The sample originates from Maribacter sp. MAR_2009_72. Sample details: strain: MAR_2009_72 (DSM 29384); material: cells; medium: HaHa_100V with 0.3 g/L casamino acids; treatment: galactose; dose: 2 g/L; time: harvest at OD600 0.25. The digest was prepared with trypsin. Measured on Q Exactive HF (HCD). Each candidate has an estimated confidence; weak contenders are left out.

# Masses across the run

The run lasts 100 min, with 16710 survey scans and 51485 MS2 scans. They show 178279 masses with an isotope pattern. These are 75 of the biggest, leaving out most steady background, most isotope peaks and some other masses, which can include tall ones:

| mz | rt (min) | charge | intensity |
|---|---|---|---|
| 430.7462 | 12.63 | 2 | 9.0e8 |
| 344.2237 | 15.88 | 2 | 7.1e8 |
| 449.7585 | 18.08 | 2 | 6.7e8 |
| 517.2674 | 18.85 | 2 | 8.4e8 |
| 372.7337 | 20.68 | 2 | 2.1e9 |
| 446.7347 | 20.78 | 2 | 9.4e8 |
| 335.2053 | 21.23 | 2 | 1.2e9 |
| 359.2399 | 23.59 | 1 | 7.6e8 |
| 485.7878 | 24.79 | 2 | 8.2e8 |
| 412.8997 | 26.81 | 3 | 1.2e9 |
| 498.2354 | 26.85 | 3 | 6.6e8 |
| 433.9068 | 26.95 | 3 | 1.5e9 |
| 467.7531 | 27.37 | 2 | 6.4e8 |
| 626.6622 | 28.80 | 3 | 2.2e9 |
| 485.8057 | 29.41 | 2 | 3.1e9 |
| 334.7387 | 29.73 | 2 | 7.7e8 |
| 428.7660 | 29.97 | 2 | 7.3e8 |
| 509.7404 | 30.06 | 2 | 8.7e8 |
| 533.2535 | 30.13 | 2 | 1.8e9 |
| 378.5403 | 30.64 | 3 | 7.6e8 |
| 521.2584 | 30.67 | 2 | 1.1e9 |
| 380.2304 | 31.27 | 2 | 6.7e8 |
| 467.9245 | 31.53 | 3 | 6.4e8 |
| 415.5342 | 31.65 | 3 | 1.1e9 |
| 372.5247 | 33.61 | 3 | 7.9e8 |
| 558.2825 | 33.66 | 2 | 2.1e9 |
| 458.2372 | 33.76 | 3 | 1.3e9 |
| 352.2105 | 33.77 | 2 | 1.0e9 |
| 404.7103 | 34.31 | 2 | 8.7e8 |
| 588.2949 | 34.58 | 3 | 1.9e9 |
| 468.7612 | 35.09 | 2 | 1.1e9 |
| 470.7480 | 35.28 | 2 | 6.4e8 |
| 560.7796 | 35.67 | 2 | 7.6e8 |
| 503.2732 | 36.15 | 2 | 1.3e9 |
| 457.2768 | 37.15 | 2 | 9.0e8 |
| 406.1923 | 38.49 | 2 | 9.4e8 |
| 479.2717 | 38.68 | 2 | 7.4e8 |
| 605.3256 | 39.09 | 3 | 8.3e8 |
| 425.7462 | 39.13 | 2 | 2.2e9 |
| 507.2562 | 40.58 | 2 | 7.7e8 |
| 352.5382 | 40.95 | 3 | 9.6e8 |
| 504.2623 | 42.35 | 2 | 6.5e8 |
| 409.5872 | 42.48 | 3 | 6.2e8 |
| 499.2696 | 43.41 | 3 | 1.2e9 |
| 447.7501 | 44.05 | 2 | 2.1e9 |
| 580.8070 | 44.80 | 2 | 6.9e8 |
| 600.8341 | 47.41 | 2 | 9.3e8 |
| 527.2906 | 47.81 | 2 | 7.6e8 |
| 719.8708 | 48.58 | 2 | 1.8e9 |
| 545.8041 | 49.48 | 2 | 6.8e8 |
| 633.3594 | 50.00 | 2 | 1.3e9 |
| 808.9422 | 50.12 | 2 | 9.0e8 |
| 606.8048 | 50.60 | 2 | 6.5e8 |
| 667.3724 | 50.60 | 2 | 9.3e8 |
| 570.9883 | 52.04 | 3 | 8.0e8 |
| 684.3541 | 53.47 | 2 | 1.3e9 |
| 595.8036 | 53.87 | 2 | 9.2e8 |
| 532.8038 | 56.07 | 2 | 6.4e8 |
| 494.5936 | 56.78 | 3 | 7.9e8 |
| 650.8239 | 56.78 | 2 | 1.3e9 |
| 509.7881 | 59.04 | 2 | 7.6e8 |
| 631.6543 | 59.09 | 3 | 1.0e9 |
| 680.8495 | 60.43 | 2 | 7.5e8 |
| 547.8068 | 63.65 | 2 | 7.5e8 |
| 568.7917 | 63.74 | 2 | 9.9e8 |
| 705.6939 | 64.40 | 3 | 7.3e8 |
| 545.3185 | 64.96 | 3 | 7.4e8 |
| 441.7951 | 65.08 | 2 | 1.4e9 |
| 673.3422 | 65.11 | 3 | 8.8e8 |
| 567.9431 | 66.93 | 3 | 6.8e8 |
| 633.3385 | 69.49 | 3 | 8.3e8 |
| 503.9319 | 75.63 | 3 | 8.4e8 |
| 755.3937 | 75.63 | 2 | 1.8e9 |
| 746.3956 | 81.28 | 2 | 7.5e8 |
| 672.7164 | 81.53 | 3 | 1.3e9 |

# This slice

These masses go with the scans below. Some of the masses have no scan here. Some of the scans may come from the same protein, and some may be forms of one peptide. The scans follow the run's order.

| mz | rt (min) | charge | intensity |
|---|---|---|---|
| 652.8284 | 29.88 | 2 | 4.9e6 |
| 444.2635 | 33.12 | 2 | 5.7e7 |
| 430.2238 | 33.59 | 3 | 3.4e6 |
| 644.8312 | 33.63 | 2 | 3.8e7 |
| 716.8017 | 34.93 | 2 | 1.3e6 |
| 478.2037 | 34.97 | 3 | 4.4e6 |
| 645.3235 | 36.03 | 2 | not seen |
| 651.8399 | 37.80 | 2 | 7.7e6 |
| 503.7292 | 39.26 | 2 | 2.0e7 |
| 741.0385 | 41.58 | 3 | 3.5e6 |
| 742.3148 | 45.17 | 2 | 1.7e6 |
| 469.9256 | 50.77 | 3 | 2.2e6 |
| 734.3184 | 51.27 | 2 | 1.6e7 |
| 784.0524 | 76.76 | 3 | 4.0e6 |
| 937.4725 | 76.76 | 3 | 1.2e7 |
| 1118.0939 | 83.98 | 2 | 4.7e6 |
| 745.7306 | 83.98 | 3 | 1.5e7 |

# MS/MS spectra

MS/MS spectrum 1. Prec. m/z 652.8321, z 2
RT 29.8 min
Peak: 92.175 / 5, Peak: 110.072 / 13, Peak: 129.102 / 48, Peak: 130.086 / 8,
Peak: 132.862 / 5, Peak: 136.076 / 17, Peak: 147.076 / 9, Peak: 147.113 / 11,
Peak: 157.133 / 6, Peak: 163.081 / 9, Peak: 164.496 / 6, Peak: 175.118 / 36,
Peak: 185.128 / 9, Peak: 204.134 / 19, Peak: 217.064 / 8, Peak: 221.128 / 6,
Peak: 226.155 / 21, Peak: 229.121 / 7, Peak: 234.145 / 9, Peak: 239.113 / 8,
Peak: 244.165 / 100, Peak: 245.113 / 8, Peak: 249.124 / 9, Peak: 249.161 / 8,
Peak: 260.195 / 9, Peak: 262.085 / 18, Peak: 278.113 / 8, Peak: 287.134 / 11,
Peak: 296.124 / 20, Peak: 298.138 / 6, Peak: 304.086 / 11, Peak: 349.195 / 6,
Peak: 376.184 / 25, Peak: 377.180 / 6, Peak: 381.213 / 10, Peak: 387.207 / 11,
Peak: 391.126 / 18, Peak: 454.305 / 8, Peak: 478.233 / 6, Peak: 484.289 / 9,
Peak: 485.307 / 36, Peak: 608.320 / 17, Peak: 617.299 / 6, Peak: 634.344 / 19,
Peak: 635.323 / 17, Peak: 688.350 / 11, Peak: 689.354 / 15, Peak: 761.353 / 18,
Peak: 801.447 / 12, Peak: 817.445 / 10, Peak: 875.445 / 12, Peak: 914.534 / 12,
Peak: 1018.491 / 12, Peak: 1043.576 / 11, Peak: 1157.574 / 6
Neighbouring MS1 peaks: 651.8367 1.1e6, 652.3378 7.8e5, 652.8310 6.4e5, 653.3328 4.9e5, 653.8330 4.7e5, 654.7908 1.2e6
Assigned peaks:
y1 +K: 147.113
y2 +I: 260.195
y4 +PQ: 485.307
y7 +NTT: 801.447
y8 +L: 914.534
y9 +E: 1043.576
b2 +M[Oxidation]N: 262.085
b3 +E: 391.126
y1-H2O: 129.102
y1-NH3: 130.086
Candidates, best first:
1. M[Oxidation]NELNTTPQIK [99%]

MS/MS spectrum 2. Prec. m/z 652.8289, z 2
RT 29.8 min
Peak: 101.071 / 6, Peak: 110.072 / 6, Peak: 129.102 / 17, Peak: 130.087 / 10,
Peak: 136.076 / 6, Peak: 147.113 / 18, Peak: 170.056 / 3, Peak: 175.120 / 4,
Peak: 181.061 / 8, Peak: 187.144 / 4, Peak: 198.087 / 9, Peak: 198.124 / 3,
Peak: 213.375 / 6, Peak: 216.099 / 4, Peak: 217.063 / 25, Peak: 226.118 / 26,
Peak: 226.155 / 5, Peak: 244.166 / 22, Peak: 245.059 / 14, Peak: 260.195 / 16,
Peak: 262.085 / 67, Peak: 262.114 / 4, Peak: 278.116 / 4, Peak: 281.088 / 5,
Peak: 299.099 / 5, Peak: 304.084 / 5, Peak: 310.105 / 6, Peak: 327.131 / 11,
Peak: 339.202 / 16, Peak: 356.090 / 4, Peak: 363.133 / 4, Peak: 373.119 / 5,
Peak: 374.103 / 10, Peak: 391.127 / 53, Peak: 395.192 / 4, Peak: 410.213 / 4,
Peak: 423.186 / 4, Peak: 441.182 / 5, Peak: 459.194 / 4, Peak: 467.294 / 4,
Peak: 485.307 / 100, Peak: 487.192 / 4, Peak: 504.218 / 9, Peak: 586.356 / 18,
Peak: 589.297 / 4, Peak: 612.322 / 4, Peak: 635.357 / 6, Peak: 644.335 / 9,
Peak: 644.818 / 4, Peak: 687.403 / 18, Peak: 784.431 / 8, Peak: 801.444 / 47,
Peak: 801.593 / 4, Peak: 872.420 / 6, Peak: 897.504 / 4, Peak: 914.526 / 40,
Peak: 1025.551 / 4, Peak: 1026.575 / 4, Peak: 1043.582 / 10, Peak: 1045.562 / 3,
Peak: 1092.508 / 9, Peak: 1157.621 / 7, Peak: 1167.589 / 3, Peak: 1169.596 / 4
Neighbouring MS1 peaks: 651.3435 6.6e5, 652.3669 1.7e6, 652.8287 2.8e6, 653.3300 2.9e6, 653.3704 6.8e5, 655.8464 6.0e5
The same precursor as scan 1 and at about the same time. Shared peaks include scan 1's b2, b3, y1, y2, y4, y7, y8 and y9.
Assigned peaks:
y1 +K: 147.113
y2 +I: 260.195
y4 +PQ: 485.307
y5 +T: 586.356
y6 +T: 687.403
y7 +N: 801.444
y8 +L: 914.526
y9 +E: 1043.582
y10 +N: 1157.621
b2 +M[Oxidation]N: 262.085
b3 +E: 391.127
b4 +L: 504.218
y1-H2O: 129.102
y1-NH3: 130.087
y4-H2O: 467.294
y8-NH3: 897.504
y9-H2O: 1025.551
b2-CH4SO: 198.087
b2-NH3: 245.059
b3-CH4SO: 327.131
b3-H2O: 373.119
b3-NH3: 374.103
b4-NH3: 487.192
a3: 363.133
internal PQ-CO: 198.124
internal NT: 216.099
internal PQ: 226.118
internal PQI: 339.202
Q immonium: 101.071
Candidates, best first:
1. M[Oxidation]NELNTTPQIK [99%]

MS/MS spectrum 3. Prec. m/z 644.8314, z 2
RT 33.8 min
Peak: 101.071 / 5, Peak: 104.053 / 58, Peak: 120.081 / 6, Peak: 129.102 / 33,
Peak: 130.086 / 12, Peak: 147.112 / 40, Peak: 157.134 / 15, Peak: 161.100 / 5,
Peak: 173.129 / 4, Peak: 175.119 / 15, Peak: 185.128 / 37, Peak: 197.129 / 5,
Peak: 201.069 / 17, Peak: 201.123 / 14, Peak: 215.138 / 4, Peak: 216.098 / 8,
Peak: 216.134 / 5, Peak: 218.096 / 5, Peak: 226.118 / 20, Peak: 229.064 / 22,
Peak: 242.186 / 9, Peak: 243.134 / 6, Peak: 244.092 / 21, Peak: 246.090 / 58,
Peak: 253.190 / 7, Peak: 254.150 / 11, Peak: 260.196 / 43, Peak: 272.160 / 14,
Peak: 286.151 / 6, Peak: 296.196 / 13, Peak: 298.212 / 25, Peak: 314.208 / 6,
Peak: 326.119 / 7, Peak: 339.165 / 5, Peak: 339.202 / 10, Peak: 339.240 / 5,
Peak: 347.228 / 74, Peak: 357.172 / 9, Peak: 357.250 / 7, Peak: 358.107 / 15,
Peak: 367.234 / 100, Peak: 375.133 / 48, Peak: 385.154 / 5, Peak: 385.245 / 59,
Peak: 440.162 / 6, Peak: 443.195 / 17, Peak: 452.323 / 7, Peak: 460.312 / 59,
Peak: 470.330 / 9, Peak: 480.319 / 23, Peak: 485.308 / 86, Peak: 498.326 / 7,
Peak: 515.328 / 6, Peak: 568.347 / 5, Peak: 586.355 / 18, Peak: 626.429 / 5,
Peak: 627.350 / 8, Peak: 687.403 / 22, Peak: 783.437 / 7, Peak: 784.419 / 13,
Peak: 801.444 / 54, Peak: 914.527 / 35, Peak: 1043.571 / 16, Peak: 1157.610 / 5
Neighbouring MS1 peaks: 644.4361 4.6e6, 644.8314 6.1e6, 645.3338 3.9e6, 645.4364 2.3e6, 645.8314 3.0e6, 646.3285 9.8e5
Relative to scan 2, the neutral mass is about 15.99 Da lighter. The peaks in common include scan 2's y2, y4, y5, y6, y7, y8, y9 and y10. Shifted by that mass: scan 2's b2 to 246.090, b3 to 375.133.
Assigned peaks:
y1 +K: 147.112
y2 +I: 260.196
y4 +PQ: 485.308
y5 +T: 586.355
y6 +T: 687.403
y7 +N: 801.444
y8 +L: 914.527
y9 +E: 1043.571
y10 +N: 1157.610
b2 +MN: 246.090
b3 +E: 375.133
y1-H2O: 129.102
y1-NH3: 130.086
y2-H2O: 242.186
y5-H2O: 568.347
y7-H2O: 783.437
y7-NH3: 784.419
b2-NH3: 229.064
b3-NH3: 358.107
a2: 218.096
internal EL-CO: 215.138
internal NT: 216.098
internal PQ: 226.118
internal EL: 243.134
internal NE: 244.092
internal PQI: 339.202
Q immonium: 101.071
M immonium: 104.053
Candidates, best first:
1. MNELNTTPQIK [99%]

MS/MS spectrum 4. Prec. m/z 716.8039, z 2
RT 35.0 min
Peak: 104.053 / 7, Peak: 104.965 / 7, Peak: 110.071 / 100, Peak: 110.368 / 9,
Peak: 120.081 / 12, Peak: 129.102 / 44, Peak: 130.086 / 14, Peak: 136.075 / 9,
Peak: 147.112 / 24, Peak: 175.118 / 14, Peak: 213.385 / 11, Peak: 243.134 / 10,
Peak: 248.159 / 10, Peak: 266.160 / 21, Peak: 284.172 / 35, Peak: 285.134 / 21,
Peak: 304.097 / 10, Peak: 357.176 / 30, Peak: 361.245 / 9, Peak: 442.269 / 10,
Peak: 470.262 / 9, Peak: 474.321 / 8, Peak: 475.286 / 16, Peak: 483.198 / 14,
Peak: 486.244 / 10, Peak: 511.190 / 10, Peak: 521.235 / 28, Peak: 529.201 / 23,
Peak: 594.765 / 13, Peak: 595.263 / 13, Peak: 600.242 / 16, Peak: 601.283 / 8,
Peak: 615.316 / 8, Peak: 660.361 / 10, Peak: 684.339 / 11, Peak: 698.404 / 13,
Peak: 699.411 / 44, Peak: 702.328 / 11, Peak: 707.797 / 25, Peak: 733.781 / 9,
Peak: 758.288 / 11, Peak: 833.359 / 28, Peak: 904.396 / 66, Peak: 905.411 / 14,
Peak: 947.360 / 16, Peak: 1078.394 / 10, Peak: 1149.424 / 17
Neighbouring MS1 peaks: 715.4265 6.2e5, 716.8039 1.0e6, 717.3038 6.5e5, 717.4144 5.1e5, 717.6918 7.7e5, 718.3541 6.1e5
Assigned peaks:
y1 +K: 147.112
y2 +H: 284.172
y4 +MA: 486.244
y5 +D: 601.283
y6 +T: 702.328
y7 +M: 833.359
y8 +A: 904.396
y9 2+ +H: 521.235
y10 2+ +F: 594.765
b4: 529.201
b5 +A: 600.242
b8 +MTD: 947.360
b9 +M: 1078.394
b10 +A: 1149.424
y1-H2O: 129.102
y1-NH3: 130.086
y2-H2O: 266.160
b4-H2O: 511.190
precursor-H2O 2+: 707.797
internal FH: 285.134
M immonium: 104.053
H immonium: 110.071
F immonium: 120.081
y10 2+ isotope: 595.263
Candidates, best first:
1. EDFHAMTDMAHK [99%]

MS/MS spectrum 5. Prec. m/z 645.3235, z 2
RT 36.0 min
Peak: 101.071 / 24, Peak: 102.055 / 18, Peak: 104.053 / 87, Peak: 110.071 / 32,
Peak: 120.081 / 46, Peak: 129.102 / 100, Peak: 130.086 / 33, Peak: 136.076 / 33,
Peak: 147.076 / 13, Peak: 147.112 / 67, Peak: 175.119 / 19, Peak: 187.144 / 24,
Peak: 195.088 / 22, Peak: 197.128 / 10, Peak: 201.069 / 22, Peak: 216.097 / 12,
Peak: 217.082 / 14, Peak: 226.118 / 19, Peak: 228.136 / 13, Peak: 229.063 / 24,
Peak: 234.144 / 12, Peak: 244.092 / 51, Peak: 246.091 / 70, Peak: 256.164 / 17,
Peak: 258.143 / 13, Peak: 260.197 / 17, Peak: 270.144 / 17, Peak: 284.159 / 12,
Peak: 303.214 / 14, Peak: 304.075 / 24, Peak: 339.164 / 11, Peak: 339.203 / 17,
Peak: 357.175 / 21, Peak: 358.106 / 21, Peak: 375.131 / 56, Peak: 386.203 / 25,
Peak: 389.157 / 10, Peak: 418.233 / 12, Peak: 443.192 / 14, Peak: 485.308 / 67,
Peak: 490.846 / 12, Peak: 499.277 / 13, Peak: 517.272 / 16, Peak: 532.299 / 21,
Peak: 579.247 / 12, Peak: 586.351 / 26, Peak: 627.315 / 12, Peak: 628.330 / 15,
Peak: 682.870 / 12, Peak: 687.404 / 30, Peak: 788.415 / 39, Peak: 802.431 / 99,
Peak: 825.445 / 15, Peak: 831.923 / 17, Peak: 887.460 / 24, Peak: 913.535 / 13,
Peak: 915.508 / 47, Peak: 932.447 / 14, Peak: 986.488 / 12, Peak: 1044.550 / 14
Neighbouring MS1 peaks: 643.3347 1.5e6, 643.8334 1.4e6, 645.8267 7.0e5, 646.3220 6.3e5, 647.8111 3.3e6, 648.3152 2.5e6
Compared with scan 3, this peptide measures about 0.98 Da heavier. Recurring here: scan 3's b2, b3, y1, y2, y4, y5 and y6. Moved by the same mass: that scan's y7 to 802.431, y8 to 915.508, y9 to 1044.550.
Assigned peaks:
y1 +K: 147.112
y2 +I: 260.197
y4 +PQ: 485.308
y5 +T: 586.351
y6 +T: 687.404
y7 +N[Deamidated]: 802.431
y8 +L: 915.508
y9 +E: 1044.550
b2 +MN: 246.091
b3 +E: 375.131
y1-H2O: 129.102
y1-NH3: 130.086
b2-NH3: 229.063
b3-NH3: 358.106
internal NE-CO: 216.097
internal N[Deamidated]T: 217.082
internal PQ: 226.118
internal NE: 244.092
internal NEL-H2O: 339.164
internal PQI: 339.203
internal NEL: 357.175
Q immonium: 101.071
E immonium: 102.055
M immonium: 104.053
Candidates, best first:
1. MNELN[Deamidated]TTPQIK [99%]

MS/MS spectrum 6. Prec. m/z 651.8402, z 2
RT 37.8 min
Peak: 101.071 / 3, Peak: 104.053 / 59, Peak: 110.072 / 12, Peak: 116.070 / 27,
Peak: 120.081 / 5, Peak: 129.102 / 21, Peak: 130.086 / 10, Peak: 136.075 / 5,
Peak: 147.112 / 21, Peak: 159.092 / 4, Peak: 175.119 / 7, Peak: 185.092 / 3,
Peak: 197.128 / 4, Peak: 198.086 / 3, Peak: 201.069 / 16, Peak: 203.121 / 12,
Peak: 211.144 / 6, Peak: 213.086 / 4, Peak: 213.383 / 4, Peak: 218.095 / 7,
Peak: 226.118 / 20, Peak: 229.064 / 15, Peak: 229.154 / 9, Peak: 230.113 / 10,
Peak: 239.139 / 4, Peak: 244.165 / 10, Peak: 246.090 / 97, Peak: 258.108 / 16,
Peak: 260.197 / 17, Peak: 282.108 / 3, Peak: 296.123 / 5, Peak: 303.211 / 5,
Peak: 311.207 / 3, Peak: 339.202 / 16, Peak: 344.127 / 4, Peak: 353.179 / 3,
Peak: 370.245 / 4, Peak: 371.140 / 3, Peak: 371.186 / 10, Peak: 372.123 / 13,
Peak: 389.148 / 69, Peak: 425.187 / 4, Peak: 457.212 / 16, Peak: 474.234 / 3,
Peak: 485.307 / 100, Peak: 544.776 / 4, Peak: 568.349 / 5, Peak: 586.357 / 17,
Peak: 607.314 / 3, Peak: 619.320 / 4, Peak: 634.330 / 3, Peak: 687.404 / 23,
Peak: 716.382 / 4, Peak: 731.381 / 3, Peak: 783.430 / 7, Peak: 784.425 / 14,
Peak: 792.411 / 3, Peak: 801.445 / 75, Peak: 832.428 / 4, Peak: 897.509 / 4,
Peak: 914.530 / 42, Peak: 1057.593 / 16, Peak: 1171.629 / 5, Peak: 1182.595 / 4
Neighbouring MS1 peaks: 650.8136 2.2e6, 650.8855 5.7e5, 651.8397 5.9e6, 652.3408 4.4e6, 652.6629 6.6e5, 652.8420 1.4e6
Against scan 3, this peptide measures about 14.02 Da heavier. Recurring here: scan 3's b2, y1, y2, y4, y5, y6, y7 and y8. Shifted by that mass: scan 3's b3 to 389.148, y9 to 1057.593, y10 to 1171.629.
Assigned peaks:
y1 +K: 147.112
y2 +I: 260.197
y4 +PQ: 485.307
y5 +T: 586.357
y6 +T: 687.404
y7 +N: 801.445
y8 +L: 914.530
y9 +E[Methyl]: 1057.593
y10 +N: 1171.629
b2 +MN: 246.090
b3 +E[Methyl]: 389.148
y1-H2O: 129.102
y1-NH3: 130.086
y3-H2O: 370.245
y5-H2O: 568.349
y7-H2O: 783.430
y7-NH3: 784.425
y8-NH3: 897.509
b2-NH3: 229.064
b3-H2O: 371.140
b3-NH3: 372.123
a2: 218.095
internal PQ: 226.118
internal NE[Methyl]-CO: 230.113
internal NE[Methyl]: 258.108
internal PQI: 339.202
Q immonium: 101.071
M immonium: 104.053
Candidates, best first:
1. MNE[Methyl]LNTTPQIK [90%]

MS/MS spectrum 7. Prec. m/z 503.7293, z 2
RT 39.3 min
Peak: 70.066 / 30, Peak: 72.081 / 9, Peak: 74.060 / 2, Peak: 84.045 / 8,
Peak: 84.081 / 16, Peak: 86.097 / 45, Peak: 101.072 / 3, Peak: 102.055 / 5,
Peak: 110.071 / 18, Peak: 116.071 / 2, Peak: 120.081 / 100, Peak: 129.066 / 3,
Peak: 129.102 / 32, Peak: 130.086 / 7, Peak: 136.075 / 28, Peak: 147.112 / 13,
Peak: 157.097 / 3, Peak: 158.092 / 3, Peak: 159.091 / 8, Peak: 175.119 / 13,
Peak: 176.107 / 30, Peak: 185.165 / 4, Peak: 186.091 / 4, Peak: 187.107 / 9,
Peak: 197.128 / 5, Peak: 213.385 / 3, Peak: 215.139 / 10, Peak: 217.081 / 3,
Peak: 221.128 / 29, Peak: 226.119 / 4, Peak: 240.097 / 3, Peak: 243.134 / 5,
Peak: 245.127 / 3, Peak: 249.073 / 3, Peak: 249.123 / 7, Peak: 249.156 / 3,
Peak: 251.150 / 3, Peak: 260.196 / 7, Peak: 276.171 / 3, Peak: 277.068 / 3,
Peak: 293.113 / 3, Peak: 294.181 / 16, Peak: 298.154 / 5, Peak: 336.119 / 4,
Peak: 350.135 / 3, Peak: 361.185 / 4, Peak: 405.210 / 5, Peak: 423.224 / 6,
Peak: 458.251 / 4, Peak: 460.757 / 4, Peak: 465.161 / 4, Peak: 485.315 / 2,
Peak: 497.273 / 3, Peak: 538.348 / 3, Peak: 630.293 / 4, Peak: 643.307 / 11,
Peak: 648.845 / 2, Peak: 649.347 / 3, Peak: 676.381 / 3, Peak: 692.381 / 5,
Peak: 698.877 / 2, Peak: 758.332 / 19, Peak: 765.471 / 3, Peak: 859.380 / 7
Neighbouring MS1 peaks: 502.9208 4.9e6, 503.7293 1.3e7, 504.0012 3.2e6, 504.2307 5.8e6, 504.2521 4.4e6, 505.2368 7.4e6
Assigned peaks:
y1 +K: 147.112
y2 +F: 294.181
y3 +E: 423.224
y5 +GY: 643.307
y6 +D: 758.332
y7 +T: 859.380
b2 +FT: 249.123
y1-H2O: 129.102
y1-NH3: 130.086
y2-H2O: 276.171
y3-H2O: 405.210
a2: 221.128
internal TD: 217.081
internal YE: 293.113
internal DGY: 336.119
internal GYE: 350.135
internal DGYE: 465.161
T immonium: 74.060
E-H2O immonium: 84.045
K-NH3 immonium: 84.081
E immonium: 102.055
F immonium: 120.081
Y immonium: 136.075
Candidates, best first:
1. FTDGYEFK [99%]
From: a variant or close relative of Magnesium chelatase (CJ263_19190, A0A223VA36, Maribacter cobaltidurans)

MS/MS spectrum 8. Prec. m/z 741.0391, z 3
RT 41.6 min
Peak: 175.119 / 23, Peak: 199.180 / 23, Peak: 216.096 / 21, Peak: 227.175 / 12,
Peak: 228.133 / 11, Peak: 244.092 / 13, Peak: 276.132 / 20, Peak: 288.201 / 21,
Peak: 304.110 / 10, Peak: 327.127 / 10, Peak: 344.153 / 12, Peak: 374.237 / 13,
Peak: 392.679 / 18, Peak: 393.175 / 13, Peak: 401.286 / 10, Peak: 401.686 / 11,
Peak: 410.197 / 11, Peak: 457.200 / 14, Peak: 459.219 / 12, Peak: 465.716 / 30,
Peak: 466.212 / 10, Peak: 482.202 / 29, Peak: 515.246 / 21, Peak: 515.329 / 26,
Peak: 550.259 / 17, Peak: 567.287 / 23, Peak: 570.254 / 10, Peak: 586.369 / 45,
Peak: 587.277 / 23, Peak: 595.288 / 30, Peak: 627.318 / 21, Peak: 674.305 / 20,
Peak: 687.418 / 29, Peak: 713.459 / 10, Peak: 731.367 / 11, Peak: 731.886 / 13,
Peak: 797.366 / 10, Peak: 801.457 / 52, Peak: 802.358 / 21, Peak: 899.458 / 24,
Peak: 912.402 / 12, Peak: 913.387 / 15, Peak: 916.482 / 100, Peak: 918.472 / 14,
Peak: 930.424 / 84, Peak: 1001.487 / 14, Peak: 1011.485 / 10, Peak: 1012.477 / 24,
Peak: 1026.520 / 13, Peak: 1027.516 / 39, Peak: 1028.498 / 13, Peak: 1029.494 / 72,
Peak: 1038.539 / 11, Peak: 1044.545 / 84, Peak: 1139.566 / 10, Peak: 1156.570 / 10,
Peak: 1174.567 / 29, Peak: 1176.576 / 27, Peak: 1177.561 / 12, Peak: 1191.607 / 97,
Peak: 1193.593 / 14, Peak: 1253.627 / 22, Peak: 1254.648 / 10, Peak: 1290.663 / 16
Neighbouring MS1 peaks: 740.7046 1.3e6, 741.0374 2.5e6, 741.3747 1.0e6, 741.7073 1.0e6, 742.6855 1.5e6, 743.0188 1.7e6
Assigned peaks:
y1 +R: 175.119
y2 +L: 288.201
y3 +I: 401.286
y4 +N: 515.329
y5 +A: 586.369
y6 +T: 687.418
y7 +N: 801.457
y8 +D: 916.482
y9 +Q: 1044.545
y10 +F: 1191.607
y11 +V: 1290.663
b4: 459.219
b5 +Q: 587.277
b6 +S: 674.305
b7 +Q: 802.358
b7 2+: 401.686
b8 +Q: 930.424
b8 2+: 465.716
b9 +V: 1029.494
b9 2+: 515.246
b10 +F: 1176.576
y8-NH3: 899.458
y9-H2O: 1026.520
y9-NH3: 1027.516
y10-NH3: 1174.567
b5-NH3: 570.254
b7-H2O 2+: 392.679
b7-NH3 2+: 393.175
b8-H2O: 912.402
b8-NH3: 913.387
b8-NH3 2+: 457.200
b9-H2O: 1011.485
b9-NH3: 1012.477
internal IL-CO: 199.180
internal QS: 216.096
internal IL: 227.175
internal QV: 228.133
internal NE: 244.092
internal FQ: 276.132
internal QSQ: 344.153
Candidates, best first:
1. KSNEQSQQVFQDNTANILR picked at isotope +1 [99%]

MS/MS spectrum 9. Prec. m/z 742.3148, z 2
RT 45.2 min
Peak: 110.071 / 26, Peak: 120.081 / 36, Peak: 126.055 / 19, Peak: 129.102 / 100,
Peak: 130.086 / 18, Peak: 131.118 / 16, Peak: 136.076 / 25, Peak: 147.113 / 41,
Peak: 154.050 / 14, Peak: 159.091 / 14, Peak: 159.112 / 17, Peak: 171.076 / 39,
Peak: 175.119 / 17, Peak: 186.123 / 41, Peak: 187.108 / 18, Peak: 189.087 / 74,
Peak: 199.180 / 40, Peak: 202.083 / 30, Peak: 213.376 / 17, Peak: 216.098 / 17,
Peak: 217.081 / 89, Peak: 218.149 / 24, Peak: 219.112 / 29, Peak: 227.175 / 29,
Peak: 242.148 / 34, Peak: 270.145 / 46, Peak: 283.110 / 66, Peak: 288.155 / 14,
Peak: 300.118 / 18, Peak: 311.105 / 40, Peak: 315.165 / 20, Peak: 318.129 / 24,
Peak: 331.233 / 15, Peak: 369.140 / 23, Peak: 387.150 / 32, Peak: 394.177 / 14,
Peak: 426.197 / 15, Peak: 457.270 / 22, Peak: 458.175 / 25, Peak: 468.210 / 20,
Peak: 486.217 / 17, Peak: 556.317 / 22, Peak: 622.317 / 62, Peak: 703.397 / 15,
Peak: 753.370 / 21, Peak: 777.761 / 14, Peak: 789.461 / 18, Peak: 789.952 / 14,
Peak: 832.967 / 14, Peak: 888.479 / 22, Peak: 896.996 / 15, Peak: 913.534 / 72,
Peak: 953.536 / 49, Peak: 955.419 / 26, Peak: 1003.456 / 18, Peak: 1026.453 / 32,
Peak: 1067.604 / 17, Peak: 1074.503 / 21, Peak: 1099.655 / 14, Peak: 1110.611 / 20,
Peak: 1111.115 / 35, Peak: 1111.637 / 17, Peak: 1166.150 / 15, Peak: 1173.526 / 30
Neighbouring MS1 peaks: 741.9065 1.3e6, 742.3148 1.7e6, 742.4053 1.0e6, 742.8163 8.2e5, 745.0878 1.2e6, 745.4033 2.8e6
Assigned peaks:
y1 +K: 147.113
y6: 622.317
y9 +SDM: 955.419
y10 +A: 1026.453
y11 +F: 1173.526
b2 +M[Oxidation]Y: 311.105
b3 +F: 458.175
y1-H2O: 129.102
y1-NH3: 130.086
y2-H2O: 186.123
y2-NH3: 187.108
b3-CH4SO: 394.177
a2: 283.110
F immonium: 120.081
Y immonium: 136.076
Candidates, best first:
1. M[Oxidation]YFASDMPGTYGK [99%]

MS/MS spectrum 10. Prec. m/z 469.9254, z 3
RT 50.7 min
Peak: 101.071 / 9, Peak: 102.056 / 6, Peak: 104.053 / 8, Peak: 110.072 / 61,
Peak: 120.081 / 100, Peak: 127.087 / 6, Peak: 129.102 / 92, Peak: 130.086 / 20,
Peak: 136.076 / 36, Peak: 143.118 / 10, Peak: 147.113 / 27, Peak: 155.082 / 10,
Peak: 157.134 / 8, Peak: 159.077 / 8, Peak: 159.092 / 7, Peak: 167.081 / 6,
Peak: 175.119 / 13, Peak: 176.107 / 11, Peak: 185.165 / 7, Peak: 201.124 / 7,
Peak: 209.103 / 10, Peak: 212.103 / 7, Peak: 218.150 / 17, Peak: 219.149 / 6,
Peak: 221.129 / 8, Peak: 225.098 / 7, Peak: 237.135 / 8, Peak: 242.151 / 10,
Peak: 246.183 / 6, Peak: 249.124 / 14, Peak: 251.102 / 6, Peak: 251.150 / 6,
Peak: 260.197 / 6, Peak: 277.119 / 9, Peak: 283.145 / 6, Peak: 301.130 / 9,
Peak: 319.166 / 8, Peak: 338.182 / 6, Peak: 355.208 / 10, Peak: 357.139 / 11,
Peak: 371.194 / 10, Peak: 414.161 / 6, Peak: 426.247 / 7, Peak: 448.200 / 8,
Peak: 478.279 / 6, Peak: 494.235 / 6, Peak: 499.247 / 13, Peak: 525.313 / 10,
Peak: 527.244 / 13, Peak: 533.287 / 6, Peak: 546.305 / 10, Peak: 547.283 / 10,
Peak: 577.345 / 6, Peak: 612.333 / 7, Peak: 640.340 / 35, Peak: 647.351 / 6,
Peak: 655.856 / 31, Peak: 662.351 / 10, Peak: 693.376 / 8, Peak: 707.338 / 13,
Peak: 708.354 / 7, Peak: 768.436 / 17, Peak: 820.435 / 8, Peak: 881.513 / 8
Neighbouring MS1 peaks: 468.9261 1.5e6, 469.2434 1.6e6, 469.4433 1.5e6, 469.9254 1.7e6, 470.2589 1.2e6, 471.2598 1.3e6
Assigned peaks:
y1 +K: 147.113
y2 +A: 218.150
y3 +H: 355.208
y4 +A: 426.247
y5 +V: 525.313
y8 +LKD: 881.513
y13 2+: 655.856
b2 +PG: 155.082
b4 +SD: 357.139
b5 +G: 414.161
b6 +L: 527.244
b7 +L: 640.340
b8 +K: 768.436
y1-H2O: 129.102
y1-NH3: 130.086
y2-NH3: 201.124
y3-NH3: 338.182
y13-NH3 2+: 647.351
a2: 127.087
a6: 499.247
a7: 612.333
H immonium: 110.072
Candidates, best first:
1. PGSDGLLKDVAHAK [99%]

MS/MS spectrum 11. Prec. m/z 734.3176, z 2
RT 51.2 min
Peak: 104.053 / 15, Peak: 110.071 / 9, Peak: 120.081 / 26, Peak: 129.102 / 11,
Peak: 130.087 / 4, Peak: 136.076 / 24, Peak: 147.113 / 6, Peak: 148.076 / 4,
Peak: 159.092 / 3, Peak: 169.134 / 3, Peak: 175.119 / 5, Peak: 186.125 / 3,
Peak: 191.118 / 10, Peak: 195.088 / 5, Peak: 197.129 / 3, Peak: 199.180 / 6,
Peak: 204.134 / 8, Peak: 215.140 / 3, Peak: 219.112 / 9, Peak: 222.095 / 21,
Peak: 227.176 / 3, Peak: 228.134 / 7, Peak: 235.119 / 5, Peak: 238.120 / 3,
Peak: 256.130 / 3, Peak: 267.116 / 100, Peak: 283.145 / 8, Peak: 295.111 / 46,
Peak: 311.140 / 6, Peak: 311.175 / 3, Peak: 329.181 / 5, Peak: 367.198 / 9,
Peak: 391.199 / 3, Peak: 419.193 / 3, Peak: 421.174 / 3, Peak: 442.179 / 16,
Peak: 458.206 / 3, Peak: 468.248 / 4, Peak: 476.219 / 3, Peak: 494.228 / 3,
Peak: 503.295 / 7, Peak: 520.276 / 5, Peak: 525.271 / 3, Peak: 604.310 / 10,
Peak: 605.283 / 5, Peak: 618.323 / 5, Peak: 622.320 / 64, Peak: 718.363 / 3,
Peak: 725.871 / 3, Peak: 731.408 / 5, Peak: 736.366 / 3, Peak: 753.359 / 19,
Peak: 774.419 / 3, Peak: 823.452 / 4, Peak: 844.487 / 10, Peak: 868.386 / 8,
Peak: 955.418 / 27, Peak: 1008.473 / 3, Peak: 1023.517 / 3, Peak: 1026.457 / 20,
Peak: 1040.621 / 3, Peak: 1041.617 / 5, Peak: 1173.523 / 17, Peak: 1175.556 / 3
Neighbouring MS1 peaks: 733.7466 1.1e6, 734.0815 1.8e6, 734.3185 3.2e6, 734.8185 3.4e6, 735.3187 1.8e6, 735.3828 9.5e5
Relative to scan 9, the neutral mass is about 15.99 Da lighter. Shared peaks include that scan's y1, y6, y9, y10 and y11. Moved by the same mass: scan 9's b2 to 295.111, b3 to 442.179.
Assigned peaks:
y1 +K: 147.113
y2 +G: 204.134
y3 +Y: 367.198
y4 +T: 468.248
y5 +G: 525.271
y6 +P: 622.320
y7 +M: 753.359
y8 +D: 868.386
y9 +S: 955.418
y10 +A: 1026.457
y11 +F: 1173.523
b2 +MY: 295.111
b3 +F: 442.179
y1-H2O: 129.102
y1-NH3: 130.087
y2-H2O: 186.125
y6-H2O: 604.310
a2: 267.116
internal FA-CO: 191.118
internal FA: 219.112
internal PGT-H2O: 238.120
internal PGT: 256.130
internal YF-CO: 283.145
internal YF: 311.140
internal PGTY: 419.193
internal FASD: 421.174
M immonium: 104.053
F immonium: 120.081
Y immonium: 136.076
Candidates, best first:
1. MYFASDMPGTYGK [99%]

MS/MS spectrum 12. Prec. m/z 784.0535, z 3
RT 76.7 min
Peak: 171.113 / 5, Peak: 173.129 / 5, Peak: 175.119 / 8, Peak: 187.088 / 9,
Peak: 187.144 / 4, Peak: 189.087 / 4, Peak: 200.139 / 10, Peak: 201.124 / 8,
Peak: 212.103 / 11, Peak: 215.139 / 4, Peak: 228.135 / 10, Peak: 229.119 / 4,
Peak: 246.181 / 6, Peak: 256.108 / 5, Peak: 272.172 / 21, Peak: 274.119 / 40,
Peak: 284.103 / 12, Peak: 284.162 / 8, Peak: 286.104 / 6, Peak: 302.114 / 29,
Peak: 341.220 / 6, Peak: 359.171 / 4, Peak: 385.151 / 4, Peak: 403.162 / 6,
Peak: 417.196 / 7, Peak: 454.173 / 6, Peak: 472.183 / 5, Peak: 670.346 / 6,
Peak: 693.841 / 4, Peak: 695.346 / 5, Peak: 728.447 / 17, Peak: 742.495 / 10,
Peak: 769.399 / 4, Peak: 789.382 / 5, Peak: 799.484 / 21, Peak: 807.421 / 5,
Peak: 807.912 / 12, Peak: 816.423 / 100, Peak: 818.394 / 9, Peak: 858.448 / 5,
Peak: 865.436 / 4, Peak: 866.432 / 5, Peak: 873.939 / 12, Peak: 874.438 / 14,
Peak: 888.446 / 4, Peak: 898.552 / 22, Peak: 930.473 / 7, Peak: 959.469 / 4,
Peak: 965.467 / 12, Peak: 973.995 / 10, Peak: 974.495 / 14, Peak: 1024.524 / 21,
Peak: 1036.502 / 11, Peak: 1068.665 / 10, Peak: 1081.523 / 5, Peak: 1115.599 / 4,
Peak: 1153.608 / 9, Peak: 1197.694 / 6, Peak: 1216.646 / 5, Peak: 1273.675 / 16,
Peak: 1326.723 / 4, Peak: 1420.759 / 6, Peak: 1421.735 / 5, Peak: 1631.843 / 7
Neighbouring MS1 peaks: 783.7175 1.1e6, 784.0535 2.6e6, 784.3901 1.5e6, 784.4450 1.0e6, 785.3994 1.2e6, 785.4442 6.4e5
Assigned peaks:
y2 +VK: 246.181
y6: 742.495
y9 +EED: 1115.599
y10 +T: 1216.646
y11 +G: 1273.675
y12 +F: 1420.759
y14 +PN: 1631.843
y14 2+: 816.423
y15 2+ +D: 873.939
y16 2+ +L: 930.473
y17 2+ +S: 973.995
y18 2+ +T: 1024.524
b2 +DW: 302.114
b3 +T: 403.162
y14-H2O 2+: 807.421
y14-NH3 2+: 807.912
b2-H2O: 284.103
b3-H2O: 385.151
b4-H2O: 472.183
a2: 274.119
internal SL-CO: 173.129
internal TS: 189.087
internal NL-CO: 200.139
internal SL: 201.124
internal PN: 212.103
internal NL: 228.135
internal LD: 229.119
internal PNF: 359.171
internal TSLD: 417.196
y15 2+ isotope: 874.438
y17 2+ isotope: 974.495
Candidates, best first:
1. DWTSLDPNFGTEEDLRNLVK picked at isotope +1 [99%]

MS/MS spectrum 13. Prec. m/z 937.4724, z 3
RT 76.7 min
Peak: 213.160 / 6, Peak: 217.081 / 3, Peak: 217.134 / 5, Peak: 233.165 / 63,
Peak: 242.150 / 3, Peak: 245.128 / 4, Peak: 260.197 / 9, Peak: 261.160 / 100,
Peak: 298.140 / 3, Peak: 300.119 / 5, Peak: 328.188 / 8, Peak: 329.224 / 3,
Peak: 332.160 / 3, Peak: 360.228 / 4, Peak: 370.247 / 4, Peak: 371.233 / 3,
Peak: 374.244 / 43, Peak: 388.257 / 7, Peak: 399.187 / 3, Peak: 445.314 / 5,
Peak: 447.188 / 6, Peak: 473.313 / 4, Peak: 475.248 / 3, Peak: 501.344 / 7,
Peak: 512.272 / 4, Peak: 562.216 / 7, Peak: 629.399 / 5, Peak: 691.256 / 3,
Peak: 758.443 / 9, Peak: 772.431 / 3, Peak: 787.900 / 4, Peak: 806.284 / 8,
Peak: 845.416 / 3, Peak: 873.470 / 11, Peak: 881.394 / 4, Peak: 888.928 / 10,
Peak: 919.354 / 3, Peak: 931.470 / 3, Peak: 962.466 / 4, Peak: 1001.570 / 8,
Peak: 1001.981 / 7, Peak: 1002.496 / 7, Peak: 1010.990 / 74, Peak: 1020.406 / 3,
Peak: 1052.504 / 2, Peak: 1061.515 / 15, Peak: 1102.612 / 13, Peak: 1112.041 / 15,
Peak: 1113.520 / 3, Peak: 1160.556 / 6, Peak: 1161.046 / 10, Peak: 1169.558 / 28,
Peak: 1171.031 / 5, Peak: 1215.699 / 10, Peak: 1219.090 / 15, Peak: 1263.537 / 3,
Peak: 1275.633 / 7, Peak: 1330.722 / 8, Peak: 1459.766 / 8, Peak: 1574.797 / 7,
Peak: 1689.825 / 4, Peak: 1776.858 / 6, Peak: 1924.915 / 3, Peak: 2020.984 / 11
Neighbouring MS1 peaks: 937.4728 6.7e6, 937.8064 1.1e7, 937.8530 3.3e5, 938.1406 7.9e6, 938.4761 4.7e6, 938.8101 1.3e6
Assigned peaks:
y2 +LK: 260.197
y3 +Q: 388.257
y4 +L: 501.344
y5 +Q: 629.399
y6 +E: 758.443
y7 +D: 873.470
y8 +K: 1001.570
y9 +T: 1102.612
y10 +L: 1215.699
y11 +D: 1330.722
y12 +E: 1459.766
y13 +D: 1574.797
y13 2+: 787.900
y14 +D: 1689.825
y14 2+: 845.416
y15 +S: 1776.858
y15 2+: 888.928
y16 2+ +F: 962.466
y17 +P: 2020.984
y17 2+: 1010.990
y18 2+ +T: 1061.515
y19 2+ +T: 1112.041
y20 2+ +D: 1169.558
y21 2+ +V: 1219.090
y22 2+ +L: 1275.633
b2 +LF: 261.160
b3 +L: 374.244
b4 +V: 473.313
y3-H2O: 370.247
y3-NH3: 371.233
y17-H2O 2+: 1001.981
y18-H2O 2+: 1052.504
y20-H2O 2+: 1160.556
y20-NH3 2+: 1161.046
b7-H2O: 772.431
a2: 233.165
precursor-H2O 3+: 931.470
internal LV: 213.160
internal DT: 217.081
internal PF-CO: 217.134
internal QL: 242.150
internal PF: 245.128
internal LVD: 328.188
internal PFS: 332.160
internal FLV: 360.228
internal PFSD: 447.188
internal PFSDD: 562.216
internal PFSDDE: 691.256
Candidates, best first:
1. LFLVDTTPFSDDEDLTKDEQLQLK [99%]

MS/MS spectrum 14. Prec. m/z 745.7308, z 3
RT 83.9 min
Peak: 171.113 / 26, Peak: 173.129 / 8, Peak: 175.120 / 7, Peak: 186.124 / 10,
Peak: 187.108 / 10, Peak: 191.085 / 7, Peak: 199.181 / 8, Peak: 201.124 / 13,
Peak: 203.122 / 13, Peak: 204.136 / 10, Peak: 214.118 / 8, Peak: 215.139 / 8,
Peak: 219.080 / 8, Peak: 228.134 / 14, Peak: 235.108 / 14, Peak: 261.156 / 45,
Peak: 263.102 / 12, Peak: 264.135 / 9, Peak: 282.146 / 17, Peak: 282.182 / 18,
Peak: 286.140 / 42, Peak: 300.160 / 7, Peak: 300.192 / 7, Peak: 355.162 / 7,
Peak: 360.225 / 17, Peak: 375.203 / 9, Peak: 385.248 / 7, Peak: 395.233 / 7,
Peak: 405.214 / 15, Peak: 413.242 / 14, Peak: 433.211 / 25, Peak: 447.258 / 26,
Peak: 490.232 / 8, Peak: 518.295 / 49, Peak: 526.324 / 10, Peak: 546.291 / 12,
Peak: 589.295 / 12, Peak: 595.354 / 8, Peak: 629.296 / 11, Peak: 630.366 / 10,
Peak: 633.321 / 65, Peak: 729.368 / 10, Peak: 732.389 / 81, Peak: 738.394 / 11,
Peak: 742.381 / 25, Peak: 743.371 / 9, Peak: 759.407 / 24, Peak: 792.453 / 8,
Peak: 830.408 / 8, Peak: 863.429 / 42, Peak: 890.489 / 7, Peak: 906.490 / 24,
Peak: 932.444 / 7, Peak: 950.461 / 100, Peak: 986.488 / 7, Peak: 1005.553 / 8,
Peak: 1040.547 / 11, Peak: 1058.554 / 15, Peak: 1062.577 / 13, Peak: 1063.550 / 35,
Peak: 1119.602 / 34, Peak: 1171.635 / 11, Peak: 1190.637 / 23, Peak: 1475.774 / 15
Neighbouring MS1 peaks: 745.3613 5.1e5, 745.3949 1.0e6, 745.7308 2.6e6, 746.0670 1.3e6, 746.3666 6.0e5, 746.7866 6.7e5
Assigned peaks:
y2 +GK: 204.136
y3 +G: 261.156
y4 +V: 360.225
y5 +S: 447.258
y6 +A: 518.295
y7 +D: 633.321
y8 +V: 732.389
y9 +M: 863.429
y10 +S: 950.461
y11 +L: 1063.550
y15: 1475.774
y15 2+: 738.394
b2 +GI: 171.113
b3 +D: 286.140
b4 +F: 433.211
b5 +I: 546.291
b7 +NV: 759.407
b10 +PTT: 1058.554
b11 +L: 1171.635
y2-H2O: 186.124
y2-NH3: 187.108
y10-H2O: 932.444
b7-NH3: 742.381
b10-H2O: 1040.547
a4: 405.214
internal LS-CO: 173.129
internal SM-CO: 191.085
internal LS: 201.124
internal NV: 214.118
internal TL: 215.139
internal SM: 219.080
internal IN: 228.134
internal DF-CO: 235.108
internal DF: 263.102
internal FIN: 375.203
internal PTTL: 413.242
internal DFIN: 490.232
internal PTTLL: 526.324
Candidates, best first:
1. GIDFINVPTTLLSMVDASVGGK picked at isotope +1 [99%]
From: 3-dehydroquinate synthase (SAMN05192545_1559, A0ABY0UE45, Maribacter dokdonensis)

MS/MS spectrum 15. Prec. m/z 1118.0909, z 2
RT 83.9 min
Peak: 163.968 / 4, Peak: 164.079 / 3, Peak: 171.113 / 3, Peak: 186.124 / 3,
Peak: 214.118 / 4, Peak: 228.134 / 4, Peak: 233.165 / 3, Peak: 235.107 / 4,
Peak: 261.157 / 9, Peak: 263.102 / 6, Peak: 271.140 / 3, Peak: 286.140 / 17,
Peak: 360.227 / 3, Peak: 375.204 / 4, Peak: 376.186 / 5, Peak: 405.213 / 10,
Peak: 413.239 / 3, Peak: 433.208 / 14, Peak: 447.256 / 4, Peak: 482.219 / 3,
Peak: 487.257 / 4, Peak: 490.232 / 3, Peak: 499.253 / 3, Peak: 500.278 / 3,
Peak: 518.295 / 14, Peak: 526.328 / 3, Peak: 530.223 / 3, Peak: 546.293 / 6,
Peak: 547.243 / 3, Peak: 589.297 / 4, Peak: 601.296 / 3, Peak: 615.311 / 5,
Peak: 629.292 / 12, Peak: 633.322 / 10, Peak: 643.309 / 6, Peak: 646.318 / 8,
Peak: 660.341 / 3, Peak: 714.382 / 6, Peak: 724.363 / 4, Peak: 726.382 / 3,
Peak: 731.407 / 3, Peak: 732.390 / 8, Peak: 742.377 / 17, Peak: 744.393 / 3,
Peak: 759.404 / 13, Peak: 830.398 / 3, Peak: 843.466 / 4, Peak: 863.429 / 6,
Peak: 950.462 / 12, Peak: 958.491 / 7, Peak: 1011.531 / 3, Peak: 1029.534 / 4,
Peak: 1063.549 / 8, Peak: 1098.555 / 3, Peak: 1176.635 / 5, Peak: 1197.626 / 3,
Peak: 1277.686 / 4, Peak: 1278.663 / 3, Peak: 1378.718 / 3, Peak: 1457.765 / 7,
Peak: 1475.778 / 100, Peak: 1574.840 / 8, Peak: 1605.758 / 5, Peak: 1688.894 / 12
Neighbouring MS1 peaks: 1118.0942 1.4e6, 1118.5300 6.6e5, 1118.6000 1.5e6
Assigned peaks:
y3 +GGK: 261.157
y4 +V: 360.227
y5 +S: 447.256
y6 +A: 518.295
y7 +D: 633.322
y8 +V: 732.390
y9 +M: 863.429
y10 +S: 950.462
y11 +L: 1063.549
y12 +L: 1176.635
y13 +T: 1277.686
y14 +T: 1378.718
y15 +P: 1475.778
y16 +V: 1574.840
y17 +N: 1688.894
b2 +GI: 171.113
b3 +D: 286.140
b4 +F: 433.208
b5 +I: 546.293
b6 +N: 660.341
b7 +V: 759.404
y2-H2O: 186.124
y6-H2O: 500.278
y7-H2O: 615.311
y8-H2O: 714.382
y15-H2O: 1457.765
b6-NH3: 643.309
b7-NH3: 742.377
a4: 405.213
a7: 731.407
internal NV: 214.118
internal IN: 228.134
internal DF-CO: 235.107
internal DF: 263.102
internal FIN: 375.204
internal IDF: 376.186
internal PTTL: 413.239
internal DFIN: 490.232
internal PTTLL: 526.328
Candidates, best first:
1. GIDFINVPTTLLSMVDASVGGK picked at isotope +1 [99%]
From: 3-dehydroquinate synthase (SAMN05192545_1559, A0ABY0UE45, Maribacter dokdonensis)

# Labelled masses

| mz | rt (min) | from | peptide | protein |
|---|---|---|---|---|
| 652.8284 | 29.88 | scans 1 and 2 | M[Oxidation]NELNTTPQIK | - |
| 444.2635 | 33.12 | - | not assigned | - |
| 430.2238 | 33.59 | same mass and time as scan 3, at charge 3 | MNELNTTPQIK | - |
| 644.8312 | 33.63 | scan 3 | MNELNTTPQIK | - |
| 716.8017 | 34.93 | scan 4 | EDFHAMTDMAHK | - |
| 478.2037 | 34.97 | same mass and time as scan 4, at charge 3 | EDFHAMTDMAHK | - |
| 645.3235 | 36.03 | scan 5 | MNELN[Deamidated]TTPQIK | - |
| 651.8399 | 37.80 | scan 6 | MNE[Methyl]LNTTPQIK | - |
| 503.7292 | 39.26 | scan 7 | FTDGYEFK | a variant or close relative of Magnesium chelatase (A0A223VA36) |
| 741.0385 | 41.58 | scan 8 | KSNEQSQQVFQDNTANILR picked at isotope +1 | - |
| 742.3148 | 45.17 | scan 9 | M[Oxidation]YFASDMPGTYGK | - |
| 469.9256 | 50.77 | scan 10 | PGSDGLLKDVAHAK | - |
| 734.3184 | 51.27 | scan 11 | MYFASDMPGTYGK | - |
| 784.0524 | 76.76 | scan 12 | DWTSLDPNFGTEEDLRNLVK picked at isotope +1 | - |
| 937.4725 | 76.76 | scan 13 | LFLVDTTPFSDDEDLTKDEQLQLK | - |
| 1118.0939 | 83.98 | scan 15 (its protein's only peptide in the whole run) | GIDFINVPTTLLSMVDASVGGK picked at isotope +1 | 3-dehydroquinate synthase (A0ABY0UE45) (rests on one peptide) |
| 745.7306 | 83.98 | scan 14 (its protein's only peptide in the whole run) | GIDFINVPTTLLSMVDASVGGK picked at isotope +1 | 3-dehydroquinate synthase (A0ABY0UE45) (rests on one peptide) |